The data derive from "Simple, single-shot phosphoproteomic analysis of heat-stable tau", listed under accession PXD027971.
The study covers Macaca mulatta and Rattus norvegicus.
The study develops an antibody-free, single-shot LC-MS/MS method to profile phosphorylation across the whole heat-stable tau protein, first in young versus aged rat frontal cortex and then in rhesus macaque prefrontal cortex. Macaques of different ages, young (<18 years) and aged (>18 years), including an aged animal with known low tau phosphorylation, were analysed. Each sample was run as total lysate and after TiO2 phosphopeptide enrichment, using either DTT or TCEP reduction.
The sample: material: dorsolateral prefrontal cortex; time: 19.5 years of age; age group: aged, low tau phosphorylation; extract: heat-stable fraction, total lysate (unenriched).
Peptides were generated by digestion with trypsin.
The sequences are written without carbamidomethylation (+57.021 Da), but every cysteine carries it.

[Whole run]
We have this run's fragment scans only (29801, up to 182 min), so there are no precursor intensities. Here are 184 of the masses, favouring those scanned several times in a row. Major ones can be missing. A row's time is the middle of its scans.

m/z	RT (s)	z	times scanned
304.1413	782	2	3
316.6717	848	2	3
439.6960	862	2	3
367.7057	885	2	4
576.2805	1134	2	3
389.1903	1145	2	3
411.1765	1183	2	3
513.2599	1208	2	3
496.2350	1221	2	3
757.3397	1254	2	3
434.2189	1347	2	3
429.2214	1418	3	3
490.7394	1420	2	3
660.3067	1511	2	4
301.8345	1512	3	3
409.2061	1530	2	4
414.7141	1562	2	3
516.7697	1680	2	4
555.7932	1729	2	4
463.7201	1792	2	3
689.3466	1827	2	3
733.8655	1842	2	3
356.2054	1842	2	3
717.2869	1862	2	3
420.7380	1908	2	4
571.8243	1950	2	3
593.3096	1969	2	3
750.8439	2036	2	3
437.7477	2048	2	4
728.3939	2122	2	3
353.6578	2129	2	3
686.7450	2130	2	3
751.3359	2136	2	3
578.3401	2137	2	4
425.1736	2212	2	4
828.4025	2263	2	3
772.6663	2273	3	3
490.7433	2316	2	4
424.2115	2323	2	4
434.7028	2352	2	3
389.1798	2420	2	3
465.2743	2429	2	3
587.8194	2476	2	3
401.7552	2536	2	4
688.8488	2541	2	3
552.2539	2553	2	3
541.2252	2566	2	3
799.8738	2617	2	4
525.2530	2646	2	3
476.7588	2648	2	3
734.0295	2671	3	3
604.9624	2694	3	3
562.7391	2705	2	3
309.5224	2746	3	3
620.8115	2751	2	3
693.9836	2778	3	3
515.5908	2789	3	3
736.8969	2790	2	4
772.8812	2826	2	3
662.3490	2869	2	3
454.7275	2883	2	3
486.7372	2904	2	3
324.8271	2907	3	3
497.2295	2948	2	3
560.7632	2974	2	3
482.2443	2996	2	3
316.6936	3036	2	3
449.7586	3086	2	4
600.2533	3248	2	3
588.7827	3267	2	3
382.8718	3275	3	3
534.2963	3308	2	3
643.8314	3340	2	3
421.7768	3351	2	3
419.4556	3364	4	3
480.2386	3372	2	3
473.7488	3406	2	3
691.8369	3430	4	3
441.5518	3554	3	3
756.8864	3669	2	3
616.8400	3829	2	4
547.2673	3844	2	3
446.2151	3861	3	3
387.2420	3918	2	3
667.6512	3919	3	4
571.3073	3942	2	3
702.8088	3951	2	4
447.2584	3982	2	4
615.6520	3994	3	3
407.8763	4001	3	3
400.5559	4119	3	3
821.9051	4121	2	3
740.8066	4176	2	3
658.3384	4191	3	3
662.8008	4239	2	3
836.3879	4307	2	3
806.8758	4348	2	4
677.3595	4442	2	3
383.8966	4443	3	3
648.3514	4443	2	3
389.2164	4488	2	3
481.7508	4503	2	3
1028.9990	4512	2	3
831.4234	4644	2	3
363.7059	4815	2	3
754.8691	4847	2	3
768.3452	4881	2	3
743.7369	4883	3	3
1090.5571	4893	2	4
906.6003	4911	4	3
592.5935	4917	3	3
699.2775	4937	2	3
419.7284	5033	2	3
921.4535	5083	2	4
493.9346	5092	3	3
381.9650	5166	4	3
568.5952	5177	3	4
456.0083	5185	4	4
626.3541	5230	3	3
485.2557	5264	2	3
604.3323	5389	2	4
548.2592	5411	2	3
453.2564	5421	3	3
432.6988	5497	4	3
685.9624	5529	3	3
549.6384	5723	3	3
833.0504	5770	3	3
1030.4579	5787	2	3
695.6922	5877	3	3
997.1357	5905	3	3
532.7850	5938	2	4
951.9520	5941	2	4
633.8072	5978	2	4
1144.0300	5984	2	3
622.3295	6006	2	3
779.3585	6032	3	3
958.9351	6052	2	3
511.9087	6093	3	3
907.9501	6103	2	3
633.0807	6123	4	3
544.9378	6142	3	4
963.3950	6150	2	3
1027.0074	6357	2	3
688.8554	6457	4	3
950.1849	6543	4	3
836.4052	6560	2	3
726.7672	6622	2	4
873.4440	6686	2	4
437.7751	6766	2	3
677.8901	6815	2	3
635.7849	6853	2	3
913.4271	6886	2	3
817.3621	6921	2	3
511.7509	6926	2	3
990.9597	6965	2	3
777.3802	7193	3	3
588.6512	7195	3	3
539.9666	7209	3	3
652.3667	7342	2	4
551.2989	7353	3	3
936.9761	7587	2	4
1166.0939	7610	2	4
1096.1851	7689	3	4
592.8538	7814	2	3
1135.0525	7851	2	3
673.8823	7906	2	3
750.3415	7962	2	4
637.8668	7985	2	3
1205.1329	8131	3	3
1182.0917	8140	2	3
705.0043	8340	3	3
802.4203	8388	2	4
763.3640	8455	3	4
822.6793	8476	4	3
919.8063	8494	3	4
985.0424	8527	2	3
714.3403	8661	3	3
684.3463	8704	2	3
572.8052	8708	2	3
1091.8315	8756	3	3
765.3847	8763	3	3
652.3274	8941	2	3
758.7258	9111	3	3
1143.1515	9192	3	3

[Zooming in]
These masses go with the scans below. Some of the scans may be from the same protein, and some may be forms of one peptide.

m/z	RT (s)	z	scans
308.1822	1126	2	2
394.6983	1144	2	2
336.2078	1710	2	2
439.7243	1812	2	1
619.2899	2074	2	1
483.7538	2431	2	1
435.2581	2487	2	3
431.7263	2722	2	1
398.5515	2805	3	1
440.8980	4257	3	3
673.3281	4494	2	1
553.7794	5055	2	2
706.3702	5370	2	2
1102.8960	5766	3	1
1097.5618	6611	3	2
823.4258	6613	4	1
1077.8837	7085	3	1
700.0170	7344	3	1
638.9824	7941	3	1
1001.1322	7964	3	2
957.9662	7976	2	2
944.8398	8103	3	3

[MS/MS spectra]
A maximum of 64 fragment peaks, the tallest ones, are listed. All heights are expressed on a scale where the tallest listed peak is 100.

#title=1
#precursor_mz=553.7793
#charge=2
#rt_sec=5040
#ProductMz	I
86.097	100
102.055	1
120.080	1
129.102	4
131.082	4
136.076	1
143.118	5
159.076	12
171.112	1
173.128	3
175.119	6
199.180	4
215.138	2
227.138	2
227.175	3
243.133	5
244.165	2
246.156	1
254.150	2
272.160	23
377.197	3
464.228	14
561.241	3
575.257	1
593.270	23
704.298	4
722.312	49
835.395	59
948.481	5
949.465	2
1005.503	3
Rank 1: TGILEESMAR
Confidence: high, 99%
From: Synaptopodin (EGK_17028, G7MVM7)
Identified fragments: 175.119 -> y1 +R, 246.156 -> y2 +A, 377.197 -> y3 +M, 464.228 -> y4 +S, 593.270 -> y5 +E, 722.312 -> y6 +E, 835.395 -> y7 +L, 948.481 -> y8 +I, 1005.503 -> y9 +G, 159.076 -> b2 +TG, 272.160 -> b3 +I, 575.257 -> y5-H2O, 704.298 -> y6-H2O, 254.150 -> b3-H2O, 131.082 -> a2, 244.165 -> a3, 143.118 -> internal-GI-CO, 171.112 -> internal-GI, 199.180 -> internal-IL-CO, 215.138 -> internal-LE-CO, 227.175 -> internal-IL, 243.133 -> internal-LE, 86.097 -> L/I immonium, 102.055 -> E immonium

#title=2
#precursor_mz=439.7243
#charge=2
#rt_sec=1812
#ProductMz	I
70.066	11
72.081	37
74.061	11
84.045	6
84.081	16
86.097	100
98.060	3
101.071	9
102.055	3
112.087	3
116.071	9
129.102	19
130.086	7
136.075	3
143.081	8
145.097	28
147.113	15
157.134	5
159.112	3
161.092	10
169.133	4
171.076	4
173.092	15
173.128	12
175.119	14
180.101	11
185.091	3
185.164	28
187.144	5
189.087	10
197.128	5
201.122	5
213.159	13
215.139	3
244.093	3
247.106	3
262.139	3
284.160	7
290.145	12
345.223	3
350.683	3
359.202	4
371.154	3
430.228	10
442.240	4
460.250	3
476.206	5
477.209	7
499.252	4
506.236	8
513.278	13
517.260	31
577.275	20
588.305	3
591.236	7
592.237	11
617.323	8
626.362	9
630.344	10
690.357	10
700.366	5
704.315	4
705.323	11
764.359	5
Rank 1: STLAM[Oxidation]SPR
Confidence: high, 98%
From: Protein phosphatase 1 regulatory subunit 1A (EGK_03740, A0A8J8XGA7)
Identified fragments: 175.119 -> y1 +R, 359.202 -> y3 +SP, 506.236 -> y4 +M[Oxidation], 577.275 -> y5 +A, 690.357 -> y6 +L, 189.087 -> b2 +ST, 442.240 -> y4-CH4SO, 513.278 -> y5-CH4SO, 626.362 -> y6-CH4SO, 171.076 -> b2-H2O, 284.160 -> b3-H2O, 161.092 -> a2, 70.066 -> P immonium, 74.061 -> T immonium, 86.097 -> L/I immonium, 112.087 -> R-NH3 immonium

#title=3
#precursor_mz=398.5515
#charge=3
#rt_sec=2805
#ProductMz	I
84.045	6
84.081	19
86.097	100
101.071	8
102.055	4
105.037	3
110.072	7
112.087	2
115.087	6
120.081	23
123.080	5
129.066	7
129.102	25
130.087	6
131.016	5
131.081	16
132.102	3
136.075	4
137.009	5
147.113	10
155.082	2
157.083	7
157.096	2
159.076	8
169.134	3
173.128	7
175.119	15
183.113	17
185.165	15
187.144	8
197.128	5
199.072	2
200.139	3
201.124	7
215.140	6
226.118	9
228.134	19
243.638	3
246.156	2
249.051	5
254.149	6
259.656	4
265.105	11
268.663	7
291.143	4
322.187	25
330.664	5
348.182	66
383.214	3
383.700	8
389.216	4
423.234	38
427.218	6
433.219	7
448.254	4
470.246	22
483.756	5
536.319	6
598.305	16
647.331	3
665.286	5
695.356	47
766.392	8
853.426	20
Rank 1: AGVISAPQSHAR
Confidence: high, 99%
From: Synaptojanin-1 (SYNJ1, A0A5F7ZPS5)
Identified fragments: 175.119 -> y1 +R, 246.156 -> y2 +A, 383.214 -> y3 +H, 470.246 -> y4 +S, 598.305 -> y5 +Q, 695.356 -> y6 +P, 348.182 -> y6²⁺, 766.392 -> y7 +A, 383.700 -> y7²⁺, 853.426 -> y8 +S, 427.218 -> y8²⁺, 483.756 -> y9²⁺ +I, 129.066 -> b2 +AG, 228.134 -> b3 +V, 291.143 -> y5-NH3²⁺, 101.071 -> a2, 200.139 -> a3, 129.102 -> internal-GV-CO, 131.081 -> internal-SA-CO, 157.096 -> internal-GV, 159.076 -> internal-SA, 173.128 -> internal-IS-CO, 183.113 -> internal-IS-H2O, 201.124 -> internal-IS, 226.118 -> internal-PQ, 84.045 -> Q-NH3 immonium, 86.097 -> L/I immonium, 110.072 -> H immonium, 112.087 -> R-NH3 immonium

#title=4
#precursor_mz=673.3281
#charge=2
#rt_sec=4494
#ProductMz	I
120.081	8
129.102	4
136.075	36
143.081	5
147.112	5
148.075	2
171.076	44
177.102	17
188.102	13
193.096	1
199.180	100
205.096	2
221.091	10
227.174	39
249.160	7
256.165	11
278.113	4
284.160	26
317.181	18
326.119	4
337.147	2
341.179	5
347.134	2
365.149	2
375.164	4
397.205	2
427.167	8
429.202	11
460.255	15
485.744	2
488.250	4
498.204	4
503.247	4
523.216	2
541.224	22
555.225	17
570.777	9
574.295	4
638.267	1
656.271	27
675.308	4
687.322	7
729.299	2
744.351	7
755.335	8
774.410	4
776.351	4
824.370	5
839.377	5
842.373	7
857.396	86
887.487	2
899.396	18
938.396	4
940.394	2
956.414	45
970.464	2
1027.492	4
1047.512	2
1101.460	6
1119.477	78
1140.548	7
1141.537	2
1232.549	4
Rank 1: not identified

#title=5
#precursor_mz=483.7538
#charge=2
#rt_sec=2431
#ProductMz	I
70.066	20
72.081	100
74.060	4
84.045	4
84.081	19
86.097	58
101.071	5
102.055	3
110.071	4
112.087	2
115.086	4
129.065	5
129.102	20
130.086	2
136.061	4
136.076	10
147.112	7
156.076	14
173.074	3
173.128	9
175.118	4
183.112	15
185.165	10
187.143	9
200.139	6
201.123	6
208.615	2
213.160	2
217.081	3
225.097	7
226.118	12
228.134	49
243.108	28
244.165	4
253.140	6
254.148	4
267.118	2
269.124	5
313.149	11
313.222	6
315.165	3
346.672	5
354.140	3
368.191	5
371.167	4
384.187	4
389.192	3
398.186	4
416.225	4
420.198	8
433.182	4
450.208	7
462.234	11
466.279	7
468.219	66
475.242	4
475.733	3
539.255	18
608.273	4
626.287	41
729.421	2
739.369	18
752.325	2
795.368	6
Relative to scan 3, the neutral mass is about 227.14 Da lighter. Recurring here: scan 3's b2 and b3. Moved by the same mass: that scan's y3 to 156.076 (y1 here), y4 to 243.108 (y2 here), y5 to 371.167 (y3 here), y6 to 468.219 (y4 here), y7 to 539.255 (y5 here).
Rank 1: AGVISAPQSH
Confidence: high, 99%
From: Synaptojanin-1 (SYNJ1, A0A5F7ZPS5)
Identified fragments: 156.076 -> y1 +H, 243.108 -> y2 +S, 371.167 -> y3 +Q, 468.219 -> y4 +P, 539.255 -> y5 +A, 626.287 -> y6 +S, 739.369 -> y7 +I, 129.065 -> b2 +AG, 228.134 -> b3 +V, 225.097 -> y2-H2O, 354.140 -> y3-NH3, 450.208 -> y4-H2O, 608.273 -> y6-H2O, 101.071 -> a2, 200.139 -> a3, 475.242 -> p-NH3²⁺, 173.128 -> internal-IS-CO, 183.112 -> internal-IS-H2O, 185.165 -> internal-VI-CO, 201.123 -> internal-IS, 213.160 -> internal-VI, 226.118 -> internal-PQ, 313.149 -> internal-PQS, 384.187 -> internal-SAPQ, 70.066 -> P immonium, 72.081 -> V immonium, 84.045 -> Q-NH3 immonium, 86.097 -> L/I immonium, 110.071 -> H immonium

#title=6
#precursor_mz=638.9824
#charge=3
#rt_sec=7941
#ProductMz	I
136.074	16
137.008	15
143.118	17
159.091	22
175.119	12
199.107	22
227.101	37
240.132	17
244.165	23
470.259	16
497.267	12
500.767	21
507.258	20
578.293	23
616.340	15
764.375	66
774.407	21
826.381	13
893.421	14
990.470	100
Rank 1: ASPAAVEEAVPEWASCLK
Confidence: fairly high, 90%
From: Synaptopodin (EGK_17028, G7MVM7)
Identified fragments: 507.258 -> y4, 578.293 -> y5 +A, 764.375 -> y6 +W, 893.421 -> y7 +E, 990.470 -> y8 +P, 497.267 -> b6, 826.381 -> b9 +EEA, 199.107 -> internal-PE-CO, 227.101 -> internal-PE, 240.132 -> internal-PAA, 159.091 -> W immonium

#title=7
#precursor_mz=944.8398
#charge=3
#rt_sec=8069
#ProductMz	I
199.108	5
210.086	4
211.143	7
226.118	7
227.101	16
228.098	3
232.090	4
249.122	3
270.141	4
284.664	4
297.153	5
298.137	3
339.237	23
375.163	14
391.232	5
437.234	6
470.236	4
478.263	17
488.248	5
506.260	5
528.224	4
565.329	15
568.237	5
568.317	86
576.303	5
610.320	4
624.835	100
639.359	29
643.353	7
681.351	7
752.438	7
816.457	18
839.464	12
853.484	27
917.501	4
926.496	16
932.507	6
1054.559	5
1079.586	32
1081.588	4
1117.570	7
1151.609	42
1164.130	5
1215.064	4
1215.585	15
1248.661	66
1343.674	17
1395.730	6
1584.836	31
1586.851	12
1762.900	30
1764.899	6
Rank 1: GSTFLPEPLKPQAAFPPQSSLAPPAQR
Confidence: fairly high, 90%
From: Synaptojanin-1 (SYNJ1, A0A5F7ZPS5)
Identified fragments: 568.317 -> y5, 284.664 -> y5²⁺, 639.359 -> y6 +A, 752.438 -> y7 +L, 839.464 -> y8 +S, 926.496 -> y9 +S, 1054.559 -> y10 +Q, 1151.609 -> y11 +P, 576.303 -> y11²⁺, 1248.661 -> y12 +P, 624.835 -> y12²⁺, 1395.730 -> y13 +F, 1762.900 -> y17, 1164.130 -> y22²⁺, 506.260 -> b5, 1584.836 -> b15, 228.098 -> b3-H2O, 375.163 -> b4-H2O, 488.248 -> b5-H2O, 478.263 -> a5, 199.108 -> internal-PE-CO, 211.143 -> internal-LP, 226.118 -> internal-PQ, 227.101 -> internal-PE, 249.122 -> internal-TF, 297.153 -> internal-PQA, 339.237 -> internal-PLK, 437.234 -> internal-LPEP, 470.236 -> internal-FPPQ, 565.329 -> internal-PEPLK, 610.320 -> internal-PPQSSL

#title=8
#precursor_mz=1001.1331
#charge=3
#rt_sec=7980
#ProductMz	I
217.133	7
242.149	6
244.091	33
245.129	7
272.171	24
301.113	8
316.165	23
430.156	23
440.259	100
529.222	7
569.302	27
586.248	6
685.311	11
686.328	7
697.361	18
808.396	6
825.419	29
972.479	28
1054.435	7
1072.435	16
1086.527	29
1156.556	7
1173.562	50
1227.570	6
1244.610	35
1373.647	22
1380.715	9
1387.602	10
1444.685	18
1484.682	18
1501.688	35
Rank 1: DQGEVGVEEEPFALGAEASNFQQEPAPR
Confidence: high, 99%
From: Synaptopodin (EGK_17028, G7MVM7)
Identified fragments: 272.171 -> y2 +PR, 440.259 -> y4 +PA, 569.302 -> y5 +E, 697.361 -> y6 +Q, 825.419 -> y7 +Q, 972.479 -> y8 +F, 1086.527 -> y9 +N, 1173.562 -> y10 +S, 1244.610 -> y11 +A, 1373.647 -> y12 +E, 1444.685 -> y13 +A, 1501.688 -> y14 +G, 244.091 -> b2 +DQ, 301.113 -> b3 +G, 430.156 -> b4 +E, 529.222 -> b5 +V, 586.248 -> b6 +G, 685.311 -> b7 +V, 1072.435 -> b10 +EEE, 1387.602 -> b13 +PFA, 808.396 -> y7-NH3, 1156.556 -> y10-NH3, 1227.570 -> y11-NH3, 1484.682 -> y14-NH3, 1054.435 -> b10-H2O, 217.133 -> internal-PF-CO, 242.149 -> internal-ALG, 245.129 -> internal-PF, 316.165 -> internal-PFA

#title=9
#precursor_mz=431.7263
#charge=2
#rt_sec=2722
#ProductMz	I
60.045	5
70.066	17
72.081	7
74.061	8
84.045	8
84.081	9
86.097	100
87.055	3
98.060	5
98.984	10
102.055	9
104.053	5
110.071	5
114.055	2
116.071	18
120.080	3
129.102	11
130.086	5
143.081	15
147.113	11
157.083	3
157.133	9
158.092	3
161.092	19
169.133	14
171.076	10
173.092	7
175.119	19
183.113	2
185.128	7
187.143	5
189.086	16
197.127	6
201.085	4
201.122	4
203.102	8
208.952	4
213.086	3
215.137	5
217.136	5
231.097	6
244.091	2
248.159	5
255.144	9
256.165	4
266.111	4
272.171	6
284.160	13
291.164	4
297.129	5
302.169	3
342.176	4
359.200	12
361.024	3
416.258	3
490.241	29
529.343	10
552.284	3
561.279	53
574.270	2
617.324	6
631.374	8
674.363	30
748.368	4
Against scan 2, this peptide measures about 16.00 Da lighter. The peaks in common include that scan's b2, y1 and y3. Shifted by that mass: scan 2's y4 to 490.241, y5 to 561.279, y6 to 674.363.
Rank 1: STLAMSPR
Confidence: high, 99%
From: Protein phosphatase 1 regulatory subunit 1A (EGK_03740, A0A8J8XGA7)
Identified fragments: 175.119 -> y1 +R, 272.171 -> y2 +P, 359.200 -> y3 +S, 490.241 -> y4 +M, 561.279 -> y5 +A, 674.363 -> y6 +L, 189.086 -> b2 +ST, 302.169 -> b3 +L, 158.092 -> y1-NH3, 255.144 -> y2-NH3, 342.176 -> y3-NH3, 171.076 -> b2-H2O, 284.160 -> b3-H2O, 60.045 -> a1, 161.092 -> a2, 157.133 -> internal-LA-CO, 185.128 -> internal-LA, 187.143 -> internal-TL-CO, 197.127 -> internal-TL-H2O, 215.137 -> internal-TL, 70.066 -> P immonium, 74.061 -> T immonium, 86.097 -> L/I immonium, 104.053 -> M immonium

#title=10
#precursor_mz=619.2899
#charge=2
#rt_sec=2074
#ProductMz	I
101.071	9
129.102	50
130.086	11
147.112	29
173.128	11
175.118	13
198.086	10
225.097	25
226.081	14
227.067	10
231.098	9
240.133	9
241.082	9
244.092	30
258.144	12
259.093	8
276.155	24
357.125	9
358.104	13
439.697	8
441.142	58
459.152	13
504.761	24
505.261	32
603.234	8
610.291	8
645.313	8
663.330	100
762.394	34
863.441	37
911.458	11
Rank 1: QDMTVGTTQEK
Confidence: high, 99%
From: Long-chain-fatty-acid--CoA ligase ACSBG1 (ACSBG1, F7H718)
Identified fragments: 147.112 -> y1 +K, 276.155 -> y2 +E, 505.261 -> y4 +TQ, 663.330 -> y6 +GT, 762.394 -> y7 +V, 863.441 -> y8 +T, 244.092 -> b2 +QD, 129.102 -> y1-H2O, 130.086 -> y1-NH3, 258.144 -> y2-H2O, 645.313 -> y6-H2O, 226.081 -> b2-H2O, 227.067 -> b2-NH3, 357.125 -> b3-H2O, 358.104 -> b3-NH3, 459.152 -> b4-NH3, 101.071 -> a1, 610.291 -> p-H2O²⁺

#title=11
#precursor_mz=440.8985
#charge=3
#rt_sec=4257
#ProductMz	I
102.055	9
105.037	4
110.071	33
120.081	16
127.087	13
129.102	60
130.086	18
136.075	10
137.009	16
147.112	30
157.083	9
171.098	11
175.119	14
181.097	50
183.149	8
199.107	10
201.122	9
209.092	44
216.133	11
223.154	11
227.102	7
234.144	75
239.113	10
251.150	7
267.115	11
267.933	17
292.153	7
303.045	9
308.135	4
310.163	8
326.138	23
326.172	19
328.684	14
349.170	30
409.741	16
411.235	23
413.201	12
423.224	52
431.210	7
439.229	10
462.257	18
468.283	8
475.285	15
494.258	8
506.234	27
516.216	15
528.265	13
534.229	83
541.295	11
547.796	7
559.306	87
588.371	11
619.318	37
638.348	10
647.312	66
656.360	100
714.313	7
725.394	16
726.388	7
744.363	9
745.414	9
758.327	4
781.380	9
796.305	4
Rank 1: EPSTHIPPLDSK
Confidence: high, 99%
From: Protein phosphatase 1 regulatory subunit 1A (EGK_03740, A0A8J8XGA7)
Identified fragments: 147.112 -> y1 +K, 234.144 -> y2 +S, 349.170 -> y3 +D, 462.257 -> y4 +L, 559.306 -> y5 +P, 656.360 -> y6 +P, 328.684 -> y6²⁺, 547.796 -> y10²⁺, 227.102 -> b2 +EP, 129.102 -> y1-H2O, 130.086 -> y1-NH3, 216.133 -> y2-H2O, 541.295 -> y5-H2O, 638.348 -> y6-H2O, 209.092 -> b2-H2O, 534.229 -> b5-H2O, 647.312 -> b6-H2O, 744.363 -> b7-H2O, 102.055 -> a1, 199.107 -> a2, 223.154 -> internal-HI-CO, 239.113 -> internal-TH, 251.150 -> internal-HI, 326.172 -> internal-PLD, 413.201 -> internal-PLDS, 423.224 -> internal-PPLD, 439.229 -> internal-STHI, 110.071 -> H immonium

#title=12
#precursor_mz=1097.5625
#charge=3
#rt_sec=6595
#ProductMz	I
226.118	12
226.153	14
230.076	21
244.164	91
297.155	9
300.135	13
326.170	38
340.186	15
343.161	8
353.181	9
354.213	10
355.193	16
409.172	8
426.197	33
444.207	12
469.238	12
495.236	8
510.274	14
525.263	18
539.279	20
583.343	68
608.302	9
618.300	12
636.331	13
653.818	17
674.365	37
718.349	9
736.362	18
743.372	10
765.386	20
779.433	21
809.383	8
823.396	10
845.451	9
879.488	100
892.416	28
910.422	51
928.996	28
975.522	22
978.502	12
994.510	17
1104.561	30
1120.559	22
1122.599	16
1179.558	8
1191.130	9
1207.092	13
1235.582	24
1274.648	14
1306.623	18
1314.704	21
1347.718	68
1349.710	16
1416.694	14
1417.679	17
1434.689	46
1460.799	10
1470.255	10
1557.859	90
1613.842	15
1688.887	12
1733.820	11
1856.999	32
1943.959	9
Rank 1: TPGPPSAQSSPIDAQPAMPLPQKDPAQPLEPK
Confidence: medium, 80%
Competing matches: PTGPPSAQSSPIDAQPAMPLPQKDPAQPLEPK [very low, 20%]
These differ by one swap of neighbours.
From: Synaptojanin-1 (SYNJ1, A0A5F7ZPS5), if the peptide is right
Identified fragments (first sequence): 244.164 -> y2 +PK, 583.343 -> y5 +PLE, 879.488 -> y8 +PAQ, 994.510 -> y9 +D, 1122.599 -> y10 +K, 1347.718 -> y12 +PQ, 674.365 -> y12²⁺, 1460.799 -> y13 +L, 1557.859 -> y14 +P, 779.433 -> y14²⁺, 1688.887 -> y15 +M, 1856.999 -> y17 +PA, 928.996 -> y17²⁺, 1191.130 -> y22²⁺, 353.181 -> b4, 608.302 -> b7 +PSA, 736.362 -> b8 +Q, 823.396 -> b9 +S, 910.422 -> b10 +S, 1120.559 -> b12 +PI, 1235.582 -> b13 +D, 1306.623 -> b14 +A, 1434.689 -> b15 +Q, 1733.820 -> b18 +PAM, 1943.959 -> b20 +PL, 226.153 -> y2-H2O, 355.193 -> y3-H2O, 718.349 -> b8-H2O, 892.416 -> b10-H2O, 226.118 -> internal-QP, 297.155 -> internal-AQP, 300.135 -> internal-PAM, 326.170 -> internal-PID, 340.186 -> internal-PLE, 354.213 -> internal-PQK, 469.238 -> internal-PQKD, 510.274 -> internal-PAMPL, 525.263 -> internal-PIDAQ, 636.331 -> internal-PAQPLE

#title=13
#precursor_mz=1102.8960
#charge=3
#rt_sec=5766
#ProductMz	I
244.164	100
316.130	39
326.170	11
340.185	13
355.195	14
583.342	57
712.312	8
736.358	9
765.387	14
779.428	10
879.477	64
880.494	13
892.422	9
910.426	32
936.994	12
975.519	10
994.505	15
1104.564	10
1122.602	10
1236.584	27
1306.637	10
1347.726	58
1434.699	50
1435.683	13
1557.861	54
Rank 1: TPGPPSAQSSPIDAQPAM[Oxidation]PLPQKDPAQPLEPK
Confidence: fairly high, 90%
From: Synaptojanin-1 (SYNJ1, A0A5F7ZPS5)
Identified fragments: 244.164 -> y2 +PK, 583.342 -> y5 +PLE, 879.477 -> y8 +PAQ, 994.505 -> y9 +D, 1122.602 -> y10 +K, 1347.726 -> y12 +PQ, 1557.861 -> y14 +PL, 779.428 -> y14²⁺, 936.994 -> y17²⁺ +PAM[Oxidation], 736.358 -> b8, 910.426 -> b10 +SS, 1306.637 -> b14, 1434.699 -> b15 +Q, 355.195 -> y3-H2O, 892.422 -> b10-H2O, 316.130 -> internal-PAM[Oxidation], 326.170 -> internal-PID, 340.185 -> internal-PLE

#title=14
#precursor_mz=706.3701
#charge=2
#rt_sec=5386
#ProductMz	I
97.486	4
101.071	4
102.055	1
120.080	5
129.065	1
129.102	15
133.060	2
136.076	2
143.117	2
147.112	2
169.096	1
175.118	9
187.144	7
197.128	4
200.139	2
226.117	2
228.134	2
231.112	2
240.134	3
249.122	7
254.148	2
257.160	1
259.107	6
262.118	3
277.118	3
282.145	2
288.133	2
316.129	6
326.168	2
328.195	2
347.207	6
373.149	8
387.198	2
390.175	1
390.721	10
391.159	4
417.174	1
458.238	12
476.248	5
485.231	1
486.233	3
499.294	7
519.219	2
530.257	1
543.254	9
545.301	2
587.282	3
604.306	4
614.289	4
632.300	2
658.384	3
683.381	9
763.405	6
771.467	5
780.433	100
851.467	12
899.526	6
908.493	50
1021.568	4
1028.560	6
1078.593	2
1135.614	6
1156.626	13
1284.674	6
Rank 1: EFGGIGAPPSPGVAR
Confidence: high, 99%
From: Synaptojanin-1 (SYNJ1, A0A5F7ZPS5)
Identified fragments: 175.118 -> y1 +R, 499.294 -> y5, 683.381 -> y7 +PS, 780.433 -> y8 +P, 390.721 -> y8²⁺, 851.467 -> y9 +A, 908.493 -> y10 +G, 1021.568 -> y11 +I, 1078.593 -> y12 +G, 1135.614 -> y13 +G, 277.118 -> b2 +EF, 391.159 -> b4 +GG, 632.300 -> b7 +IGA, 328.195 -> y3-NH3, 763.405 -> y8-NH3, 259.107 -> b2-H2O, 316.129 -> b3-H2O, 373.149 -> b4-H2O, 486.233 -> b5-H2O, 543.254 -> b6-H2O, 614.289 -> b7-H2O, 102.055 -> a1, 249.122 -> a2, 604.306 -> a7, 101.071 -> internal-GA-CO, 129.065 -> internal-GA, 169.096 -> internal-AP, 226.117 -> internal-GAP, 228.134 -> internal-GGI, 254.148 -> internal-PGV, 262.118 -> internal-FGG, 282.145 -> internal-PPS, 120.080 -> F immonium

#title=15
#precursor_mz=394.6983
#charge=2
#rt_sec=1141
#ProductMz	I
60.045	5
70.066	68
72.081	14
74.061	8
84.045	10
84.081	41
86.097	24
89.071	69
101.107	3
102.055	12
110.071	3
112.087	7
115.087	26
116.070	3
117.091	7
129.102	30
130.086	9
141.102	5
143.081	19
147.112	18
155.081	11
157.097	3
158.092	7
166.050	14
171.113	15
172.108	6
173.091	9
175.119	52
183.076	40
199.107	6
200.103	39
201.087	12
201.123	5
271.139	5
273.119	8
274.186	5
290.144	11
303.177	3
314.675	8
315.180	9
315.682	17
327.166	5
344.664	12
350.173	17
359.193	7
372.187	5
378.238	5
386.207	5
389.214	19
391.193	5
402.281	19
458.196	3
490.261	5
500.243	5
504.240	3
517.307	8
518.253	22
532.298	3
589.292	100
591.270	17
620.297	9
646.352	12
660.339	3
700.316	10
Rank 1: AQAEVDR
Confidence: medium, 80%
Identified fragments: 175.119 -> y1 +R, 290.144 -> y2 +D, 389.214 -> y3 +V, 518.253 -> y4 +E, 589.292 -> y5 +A, 200.103 -> b2 +AQ, 271.139 -> b3 +A, 158.092 -> y1-NH3, 273.119 -> y2-NH3, 372.187 -> y3-NH3, 500.243 -> y4-H2O, 350.173 -> y6-H2O²⁺, 183.076 -> b2-NH3, 172.108 -> a2, 72.081 -> V immonium, 84.045 -> E-H2O immonium, 102.055 -> E immonium, 112.087 -> R-NH3 immonium

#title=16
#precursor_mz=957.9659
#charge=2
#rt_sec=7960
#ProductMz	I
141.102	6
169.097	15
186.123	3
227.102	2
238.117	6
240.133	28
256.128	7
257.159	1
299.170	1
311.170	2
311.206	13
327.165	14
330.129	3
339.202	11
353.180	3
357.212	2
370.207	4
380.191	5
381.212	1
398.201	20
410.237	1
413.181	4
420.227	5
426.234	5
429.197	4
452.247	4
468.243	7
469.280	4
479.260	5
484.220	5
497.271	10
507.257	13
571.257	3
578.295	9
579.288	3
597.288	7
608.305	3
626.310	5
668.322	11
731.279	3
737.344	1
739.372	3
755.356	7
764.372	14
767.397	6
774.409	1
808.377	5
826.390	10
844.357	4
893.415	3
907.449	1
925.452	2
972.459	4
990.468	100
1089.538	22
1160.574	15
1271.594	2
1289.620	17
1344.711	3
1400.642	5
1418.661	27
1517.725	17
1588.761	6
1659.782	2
The same neutral mass as scan 6, at another charge and at about the same time. Shared peaks include that scan's b6, b9, y4, y5, y6, y7 and y8.
Rank 1: ASPAAVEEAVPEWASCLK
Confidence: high, 98%
From: Synaptopodin (EGK_17028, G7MVM7)
Identified fragments: 420.227 -> y3 +CLK, 507.257 -> y4 +S, 578.295 -> y5 +A, 764.372 -> y6 +W, 893.415 -> y7 +E, 990.468 -> y8 +P, 1089.538 -> y9 +V, 1160.574 -> y10 +A, 1289.620 -> y11 +E, 1418.661 -> y12 +E, 1517.725 -> y13 +V, 1588.761 -> y14 +A, 1659.782 -> y15 +A, 256.128 -> b3 +ASP, 327.165 -> b4 +A, 398.201 -> b5 +A, 497.271 -> b6 +V, 626.310 -> b7 +E, 755.356 -> b8 +E, 826.390 -> b9 +A, 925.452 -> b10 +V, 972.459 -> y8-H2O, 1271.594 -> y11-H2O, 1400.642 -> y12-H2O, 238.117 -> b3-H2O, 380.191 -> b5-H2O, 479.260 -> b6-H2O, 608.305 -> b7-H2O, 737.344 -> b8-H2O, 808.377 -> b9-H2O, 907.449 -> b10-H2O, 299.170 -> a4, 370.207 -> a5, 141.102 -> internal-PA-CO, 169.097 -> internal-PA, 227.102 -> internal-PE, 240.133 -> internal-PAA, 330.129 -> internal-EEA, 339.202 -> internal-PAAV, 413.181 -> internal-PEW, 429.197 -> internal-AVEE, 468.243 -> internal-PAAVE, 484.220 -> internal-PEWA, 597.288 -> internal-PAAVEE, 731.279 -> internal-PEWASC

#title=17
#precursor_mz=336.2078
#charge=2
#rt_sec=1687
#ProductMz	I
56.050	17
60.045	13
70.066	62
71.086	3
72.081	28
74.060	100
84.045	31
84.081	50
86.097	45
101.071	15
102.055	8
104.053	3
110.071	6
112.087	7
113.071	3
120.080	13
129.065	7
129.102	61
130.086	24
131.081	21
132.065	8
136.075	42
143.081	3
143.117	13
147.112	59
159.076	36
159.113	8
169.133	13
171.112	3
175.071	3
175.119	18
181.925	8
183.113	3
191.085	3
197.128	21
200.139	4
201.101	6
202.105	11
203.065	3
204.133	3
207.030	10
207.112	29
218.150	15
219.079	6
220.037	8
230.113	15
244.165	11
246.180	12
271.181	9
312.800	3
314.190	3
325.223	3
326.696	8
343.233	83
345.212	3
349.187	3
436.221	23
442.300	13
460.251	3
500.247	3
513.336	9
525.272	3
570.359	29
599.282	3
Rank 1: TGAVPVK
Confidence: high, 99%
From: APC membrane recruitment protein 2 (FAM123A, H9FFK7)
Identified fragments: 147.112 -> y1 +K, 246.180 -> y2 +V, 343.233 -> y3 +P, 442.300 -> y4 +V, 513.336 -> y5 +A, 570.359 -> y6 +G, 159.076 -> b2 +TG, 230.113 -> b3 +A, 129.102 -> y1-H2O, 130.086 -> y1-NH3, 325.223 -> y3-H2O, 74.060 -> a1, 131.081 -> a2, 101.071 -> internal-GA-CO, 129.065 -> internal-GA, 143.117 -> internal-AV-CO, 169.133 -> internal-VP-CO, 171.112 -> internal-AV, 197.128 -> internal-VP, 70.066 -> P immonium, 72.081 -> V immonium, 84.081 -> K-NH3 immonium

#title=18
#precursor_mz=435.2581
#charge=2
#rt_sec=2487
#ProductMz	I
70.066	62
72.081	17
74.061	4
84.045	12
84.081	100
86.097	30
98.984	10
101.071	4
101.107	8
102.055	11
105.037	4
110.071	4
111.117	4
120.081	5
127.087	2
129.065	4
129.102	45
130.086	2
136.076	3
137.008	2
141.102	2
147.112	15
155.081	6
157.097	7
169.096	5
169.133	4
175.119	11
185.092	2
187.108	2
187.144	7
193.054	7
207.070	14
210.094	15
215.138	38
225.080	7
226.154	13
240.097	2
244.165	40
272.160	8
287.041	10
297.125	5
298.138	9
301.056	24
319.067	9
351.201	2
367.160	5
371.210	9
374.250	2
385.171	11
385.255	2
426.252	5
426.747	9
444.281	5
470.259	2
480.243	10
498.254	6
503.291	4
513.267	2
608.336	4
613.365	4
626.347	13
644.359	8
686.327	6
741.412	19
Rank 1: KPAESIPK
Confidence: high, 99%
From: Protein phosphatase 1 regulatory subunit 1A (EGK_03740, A0A8J8XGA7)
Identified fragments: 147.112 -> y1 +K, 244.165 -> y2 +P, 444.281 -> y4 +SI, 644.359 -> y6 +AE, 741.412 -> y7 +P, 371.210 -> y7²⁺, 226.154 -> b2 +KP, 513.267 -> b5 +AES, 626.347 -> b6 +I, 129.102 -> y1-H2O, 130.086 -> y1-NH3, 608.336 -> b6-H2O, 101.107 -> a1, 426.252 -> p-H2O²⁺, 426.747 -> p-NH3²⁺, 298.138 -> internal-PAE, 385.171 -> internal-PAES, 498.254 -> internal-PAESI, 70.066 -> P immonium, 84.045 -> E-H2O immonium, 84.081 -> K-NH3 immonium, 86.097 -> L/I immonium, 102.055 -> E immonium

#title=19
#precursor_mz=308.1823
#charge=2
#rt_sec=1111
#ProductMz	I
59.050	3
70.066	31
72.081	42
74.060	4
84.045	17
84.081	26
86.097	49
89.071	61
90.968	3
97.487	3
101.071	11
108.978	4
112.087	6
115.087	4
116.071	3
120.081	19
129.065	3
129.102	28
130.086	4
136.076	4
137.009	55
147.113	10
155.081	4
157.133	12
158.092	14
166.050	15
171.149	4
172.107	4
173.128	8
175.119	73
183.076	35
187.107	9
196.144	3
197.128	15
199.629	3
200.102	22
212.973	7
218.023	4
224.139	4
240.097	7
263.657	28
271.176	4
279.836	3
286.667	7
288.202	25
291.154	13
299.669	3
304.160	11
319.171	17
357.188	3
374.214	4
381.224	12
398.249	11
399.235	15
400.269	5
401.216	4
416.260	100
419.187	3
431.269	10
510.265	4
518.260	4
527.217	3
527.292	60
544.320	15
Rank 1: no peptide assigned

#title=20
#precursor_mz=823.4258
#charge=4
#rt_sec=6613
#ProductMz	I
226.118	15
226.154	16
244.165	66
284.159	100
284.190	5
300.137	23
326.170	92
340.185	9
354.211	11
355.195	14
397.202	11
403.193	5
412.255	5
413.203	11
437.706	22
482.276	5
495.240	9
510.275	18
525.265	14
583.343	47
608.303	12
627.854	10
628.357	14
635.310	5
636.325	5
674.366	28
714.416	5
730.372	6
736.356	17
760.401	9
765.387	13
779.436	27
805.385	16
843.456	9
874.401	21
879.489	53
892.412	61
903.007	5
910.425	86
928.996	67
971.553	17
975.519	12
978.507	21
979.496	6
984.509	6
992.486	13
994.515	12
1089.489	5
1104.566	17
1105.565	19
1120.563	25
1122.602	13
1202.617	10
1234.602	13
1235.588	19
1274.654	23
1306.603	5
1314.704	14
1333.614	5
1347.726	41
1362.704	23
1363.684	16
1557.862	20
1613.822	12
Against scan 13, the neutral mass is about 15.99 Da lighter. The peaks in common include that scan's y2, y5, y8, y9, y10, y12, y14 and y14²⁺. Moved by the same mass, divided by the ion's charge: scan 13's y17²⁺ to 928.996.
Rank 1: TPGPPSAQSSPIDAQPAMPLPQKDPAQPLEPK
Confidence: fairly high, 90%
From: Synaptojanin-1 (SYNJ1, A0A5F7ZPS5)
Identified fragments: 244.165 -> y2 +PK, 583.343 -> y5 +PLE, 879.489 -> y8 +PAQ, 994.515 -> y9 +D, 1122.602 -> y10 +K, 1347.726 -> y12 +PQ, 674.366 -> y12²⁺, 1557.862 -> y14 +PL, 779.436 -> y14²⁺, 928.996 -> y17²⁺ +PAM, 608.303 -> b7, 736.356 -> b8 +Q, 910.425 -> b10 +SS, 1120.563 -> b12 +PI, 1235.588 -> b13 +D, 226.154 -> y2-H2O, 355.195 -> y3-H2O, 984.509 -> y18-NH3²⁺, 805.385 -> b9-H2O, 892.412 -> b10-H2O, 226.118 -> internal-QP, 300.137 -> internal-PAM, 326.170 -> internal-PID, 340.185 -> internal-PLE, 354.211 -> internal-PQK, 413.203 -> internal-SPID, 510.275 -> internal-PAMPL, 525.265 -> internal-PIDAQ

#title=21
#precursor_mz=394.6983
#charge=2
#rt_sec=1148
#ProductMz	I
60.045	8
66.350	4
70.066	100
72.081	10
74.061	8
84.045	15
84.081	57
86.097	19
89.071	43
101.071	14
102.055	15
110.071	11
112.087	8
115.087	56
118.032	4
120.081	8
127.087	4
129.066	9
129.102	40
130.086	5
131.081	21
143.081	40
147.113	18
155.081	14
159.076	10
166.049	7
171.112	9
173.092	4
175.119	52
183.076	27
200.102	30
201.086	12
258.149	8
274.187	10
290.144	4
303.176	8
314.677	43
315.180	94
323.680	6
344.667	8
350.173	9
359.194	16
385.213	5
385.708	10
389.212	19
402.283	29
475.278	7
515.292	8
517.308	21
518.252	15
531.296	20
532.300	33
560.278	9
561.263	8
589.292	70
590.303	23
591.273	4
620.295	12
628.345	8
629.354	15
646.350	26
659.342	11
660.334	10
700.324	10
Rank 1: AQAEVDR
Confidence: fairly high, 85%
Identified fragments: 175.119 -> y1 +R, 290.144 -> y2 +D, 389.212 -> y3 +V, 518.252 -> y4 +E, 589.292 -> y5 +A, 200.102 -> b2 +AQ, 700.324 -> y6-NH3, 350.173 -> y6-H2O²⁺, 183.076 -> b2-NH3, 72.081 -> V immonium, 84.045 -> E-H2O immonium, 101.071 -> Q immonium, 102.055 -> E immonium, 112.087 -> R-NH3 immonium

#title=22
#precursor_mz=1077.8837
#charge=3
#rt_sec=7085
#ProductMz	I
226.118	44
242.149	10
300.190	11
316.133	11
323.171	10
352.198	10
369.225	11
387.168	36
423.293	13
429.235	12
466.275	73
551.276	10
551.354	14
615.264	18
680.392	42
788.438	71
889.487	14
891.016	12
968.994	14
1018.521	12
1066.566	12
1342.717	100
Rank 1: LQEPLVPM[Oxidation]AAPMPQSGPQPNLETPPQPPPR as its M+1 isotope
Confidence: low, 55%
Competing matches: LQEPLVPMAAPM[Oxidation]PQSGPQPNLETPPQPPPR as its M+1 isotope [very low, 15%]; LQEPLVP[Oxidation]MAAPMPQSGPQPNLETPPQPPPR as its M+1 isotope [very low, 10%]
The doubt is over which residue is modified.
From: Synaptojanin-1 (SYNJ1, A0A5F7ZPS5)
Identified fragments (first sequence): 369.225 -> y3 +PPR, 466.275 -> y4 +P, 788.438 -> y7 +PPQ, 889.487 -> y8 +T, 1018.521 -> y9 +E, 1342.717 -> y12 +PNL, 968.994 -> y18²⁺, 242.149 -> b2 +LQ, 680.392 -> b6, 1066.566 -> b10, 352.198 -> y3-NH3, 226.118 -> internal-PQ, 316.133 -> internal-PM[Oxidation]A, 323.171 -> internal-PQP, 387.168 -> internal-PM[Oxidation]AA, 615.264 -> internal-PM[Oxidation]AAPM

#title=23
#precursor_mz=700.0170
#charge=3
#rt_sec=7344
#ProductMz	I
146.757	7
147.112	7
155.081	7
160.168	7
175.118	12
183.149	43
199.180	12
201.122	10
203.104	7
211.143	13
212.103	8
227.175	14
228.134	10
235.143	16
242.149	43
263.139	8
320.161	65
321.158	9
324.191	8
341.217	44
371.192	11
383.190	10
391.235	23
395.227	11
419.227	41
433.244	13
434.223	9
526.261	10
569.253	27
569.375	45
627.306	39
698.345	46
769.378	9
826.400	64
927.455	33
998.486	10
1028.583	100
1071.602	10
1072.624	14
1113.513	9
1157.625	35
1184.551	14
Rank 1: GVYVLPIGDADATGAATTSYR
Confidence: high, 99%
From: MAP6 domain-containing protein 1 (MAP6D1, H9FZZ6)
Identified fragments: 175.118 -> y1 +R, 526.261 -> y4 +TSY, 627.306 -> y5 +T, 698.345 -> y6 +A, 769.378 -> y7 +A, 826.400 -> y8 +G, 927.455 -> y9 +T, 998.486 -> y10 +A, 1113.513 -> y11 +D, 1184.551 -> y12 +A, 320.161 -> b3 +GVY, 419.227 -> b4 +V, 321.158 -> y2-NH3, 391.235 -> a4, 383.190 -> internal-PIGD, 569.253 -> internal-PIGDAD

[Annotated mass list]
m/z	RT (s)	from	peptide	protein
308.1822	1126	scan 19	unlabelled	-
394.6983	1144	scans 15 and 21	AQAEVDR	-
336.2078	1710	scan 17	TGAVPVK	FAM123A
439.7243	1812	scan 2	STLAM[Oxidation]SPR	Protein phosphatase 1 regulatory subunit 1A (A0A8J8XGA7)
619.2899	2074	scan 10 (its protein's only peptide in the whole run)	QDMTVGTTQEK	ACSBG1 (rests on one peptide)
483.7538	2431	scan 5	AGVISAPQSH	SYNJ1
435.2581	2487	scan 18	KPAESIPK	Protein phosphatase 1 regulatory subunit 1A (A0A8J8XGA7)
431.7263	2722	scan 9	STLAMSPR	Protein phosphatase 1 regulatory subunit 1A (A0A8J8XGA7)
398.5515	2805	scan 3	AGVISAPQSHAR	SYNJ1
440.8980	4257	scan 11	EPSTHIPPLDSK	Protein phosphatase 1 regulatory subunit 1A (A0A8J8XGA7)
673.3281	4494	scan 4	unlabelled	-
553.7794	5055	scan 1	TGILEESMAR	Synaptopodin (G7MVM7)
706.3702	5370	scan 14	EFGGIGAPPSPGVAR	SYNJ1
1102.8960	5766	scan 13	TPGPPSAQSSPIDAQPAM[Oxidation]PLPQKDPAQPLEPK	SYNJ1
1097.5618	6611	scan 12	TPGPPSAQSSPIDAQPAMPLPQKDPAQPLEPK (uncertain)	SYNJ1, if the peptide is right
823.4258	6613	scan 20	TPGPPSAQSSPIDAQPAMPLPQKDPAQPLEPK	SYNJ1
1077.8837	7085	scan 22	LQEPLVPM[Oxidation]AAPMPQSGPQPNLETPPQPPPR as its M+1 isotope (site uncertain)	SYNJ1
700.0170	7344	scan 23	GVYVLPIGDADATGAATTSYR	MAP6D1
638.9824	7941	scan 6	ASPAAVEEAVPEWASCLK	Synaptopodin (G7MVM7)
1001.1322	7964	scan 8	DQGEVGVEEEPFALGAEASNFQQEPAPR	Synaptopodin (G7MVM7)
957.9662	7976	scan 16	ASPAAVEEAVPEWASCLK	Synaptopodin (G7MVM7)
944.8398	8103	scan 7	GSTFLPEPLKPQAAFPPQSSLAPPAQR	SYNJ1

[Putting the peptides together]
- Scans 1, 6, 8 and 16: 3 peptides of Synaptopodin (EGK_17028, G7MVM7). These scans cover residues 608-617, 654-681 and 684-701 of its 929 residues.
- Scans 2, 9, 11 and 18: 3 peptides of Protein phosphatase 1 regulatory subunit 1A (EGK_03740, A0A8J8XGA7). These scans cover residues 62-69, 135-142 and 155-166 of its 171 residues.
- Scans 3, 5, 7, 13, 14, 20 and 22: 6 peptides of Synaptojanin-1 (SYNJ1, A0A5F7ZPS5). These scans cover residues 1075-1106, 1141-1155, 1202-1213 and 1233-1289 of its 1311 residues. Scan 12 may belong here too.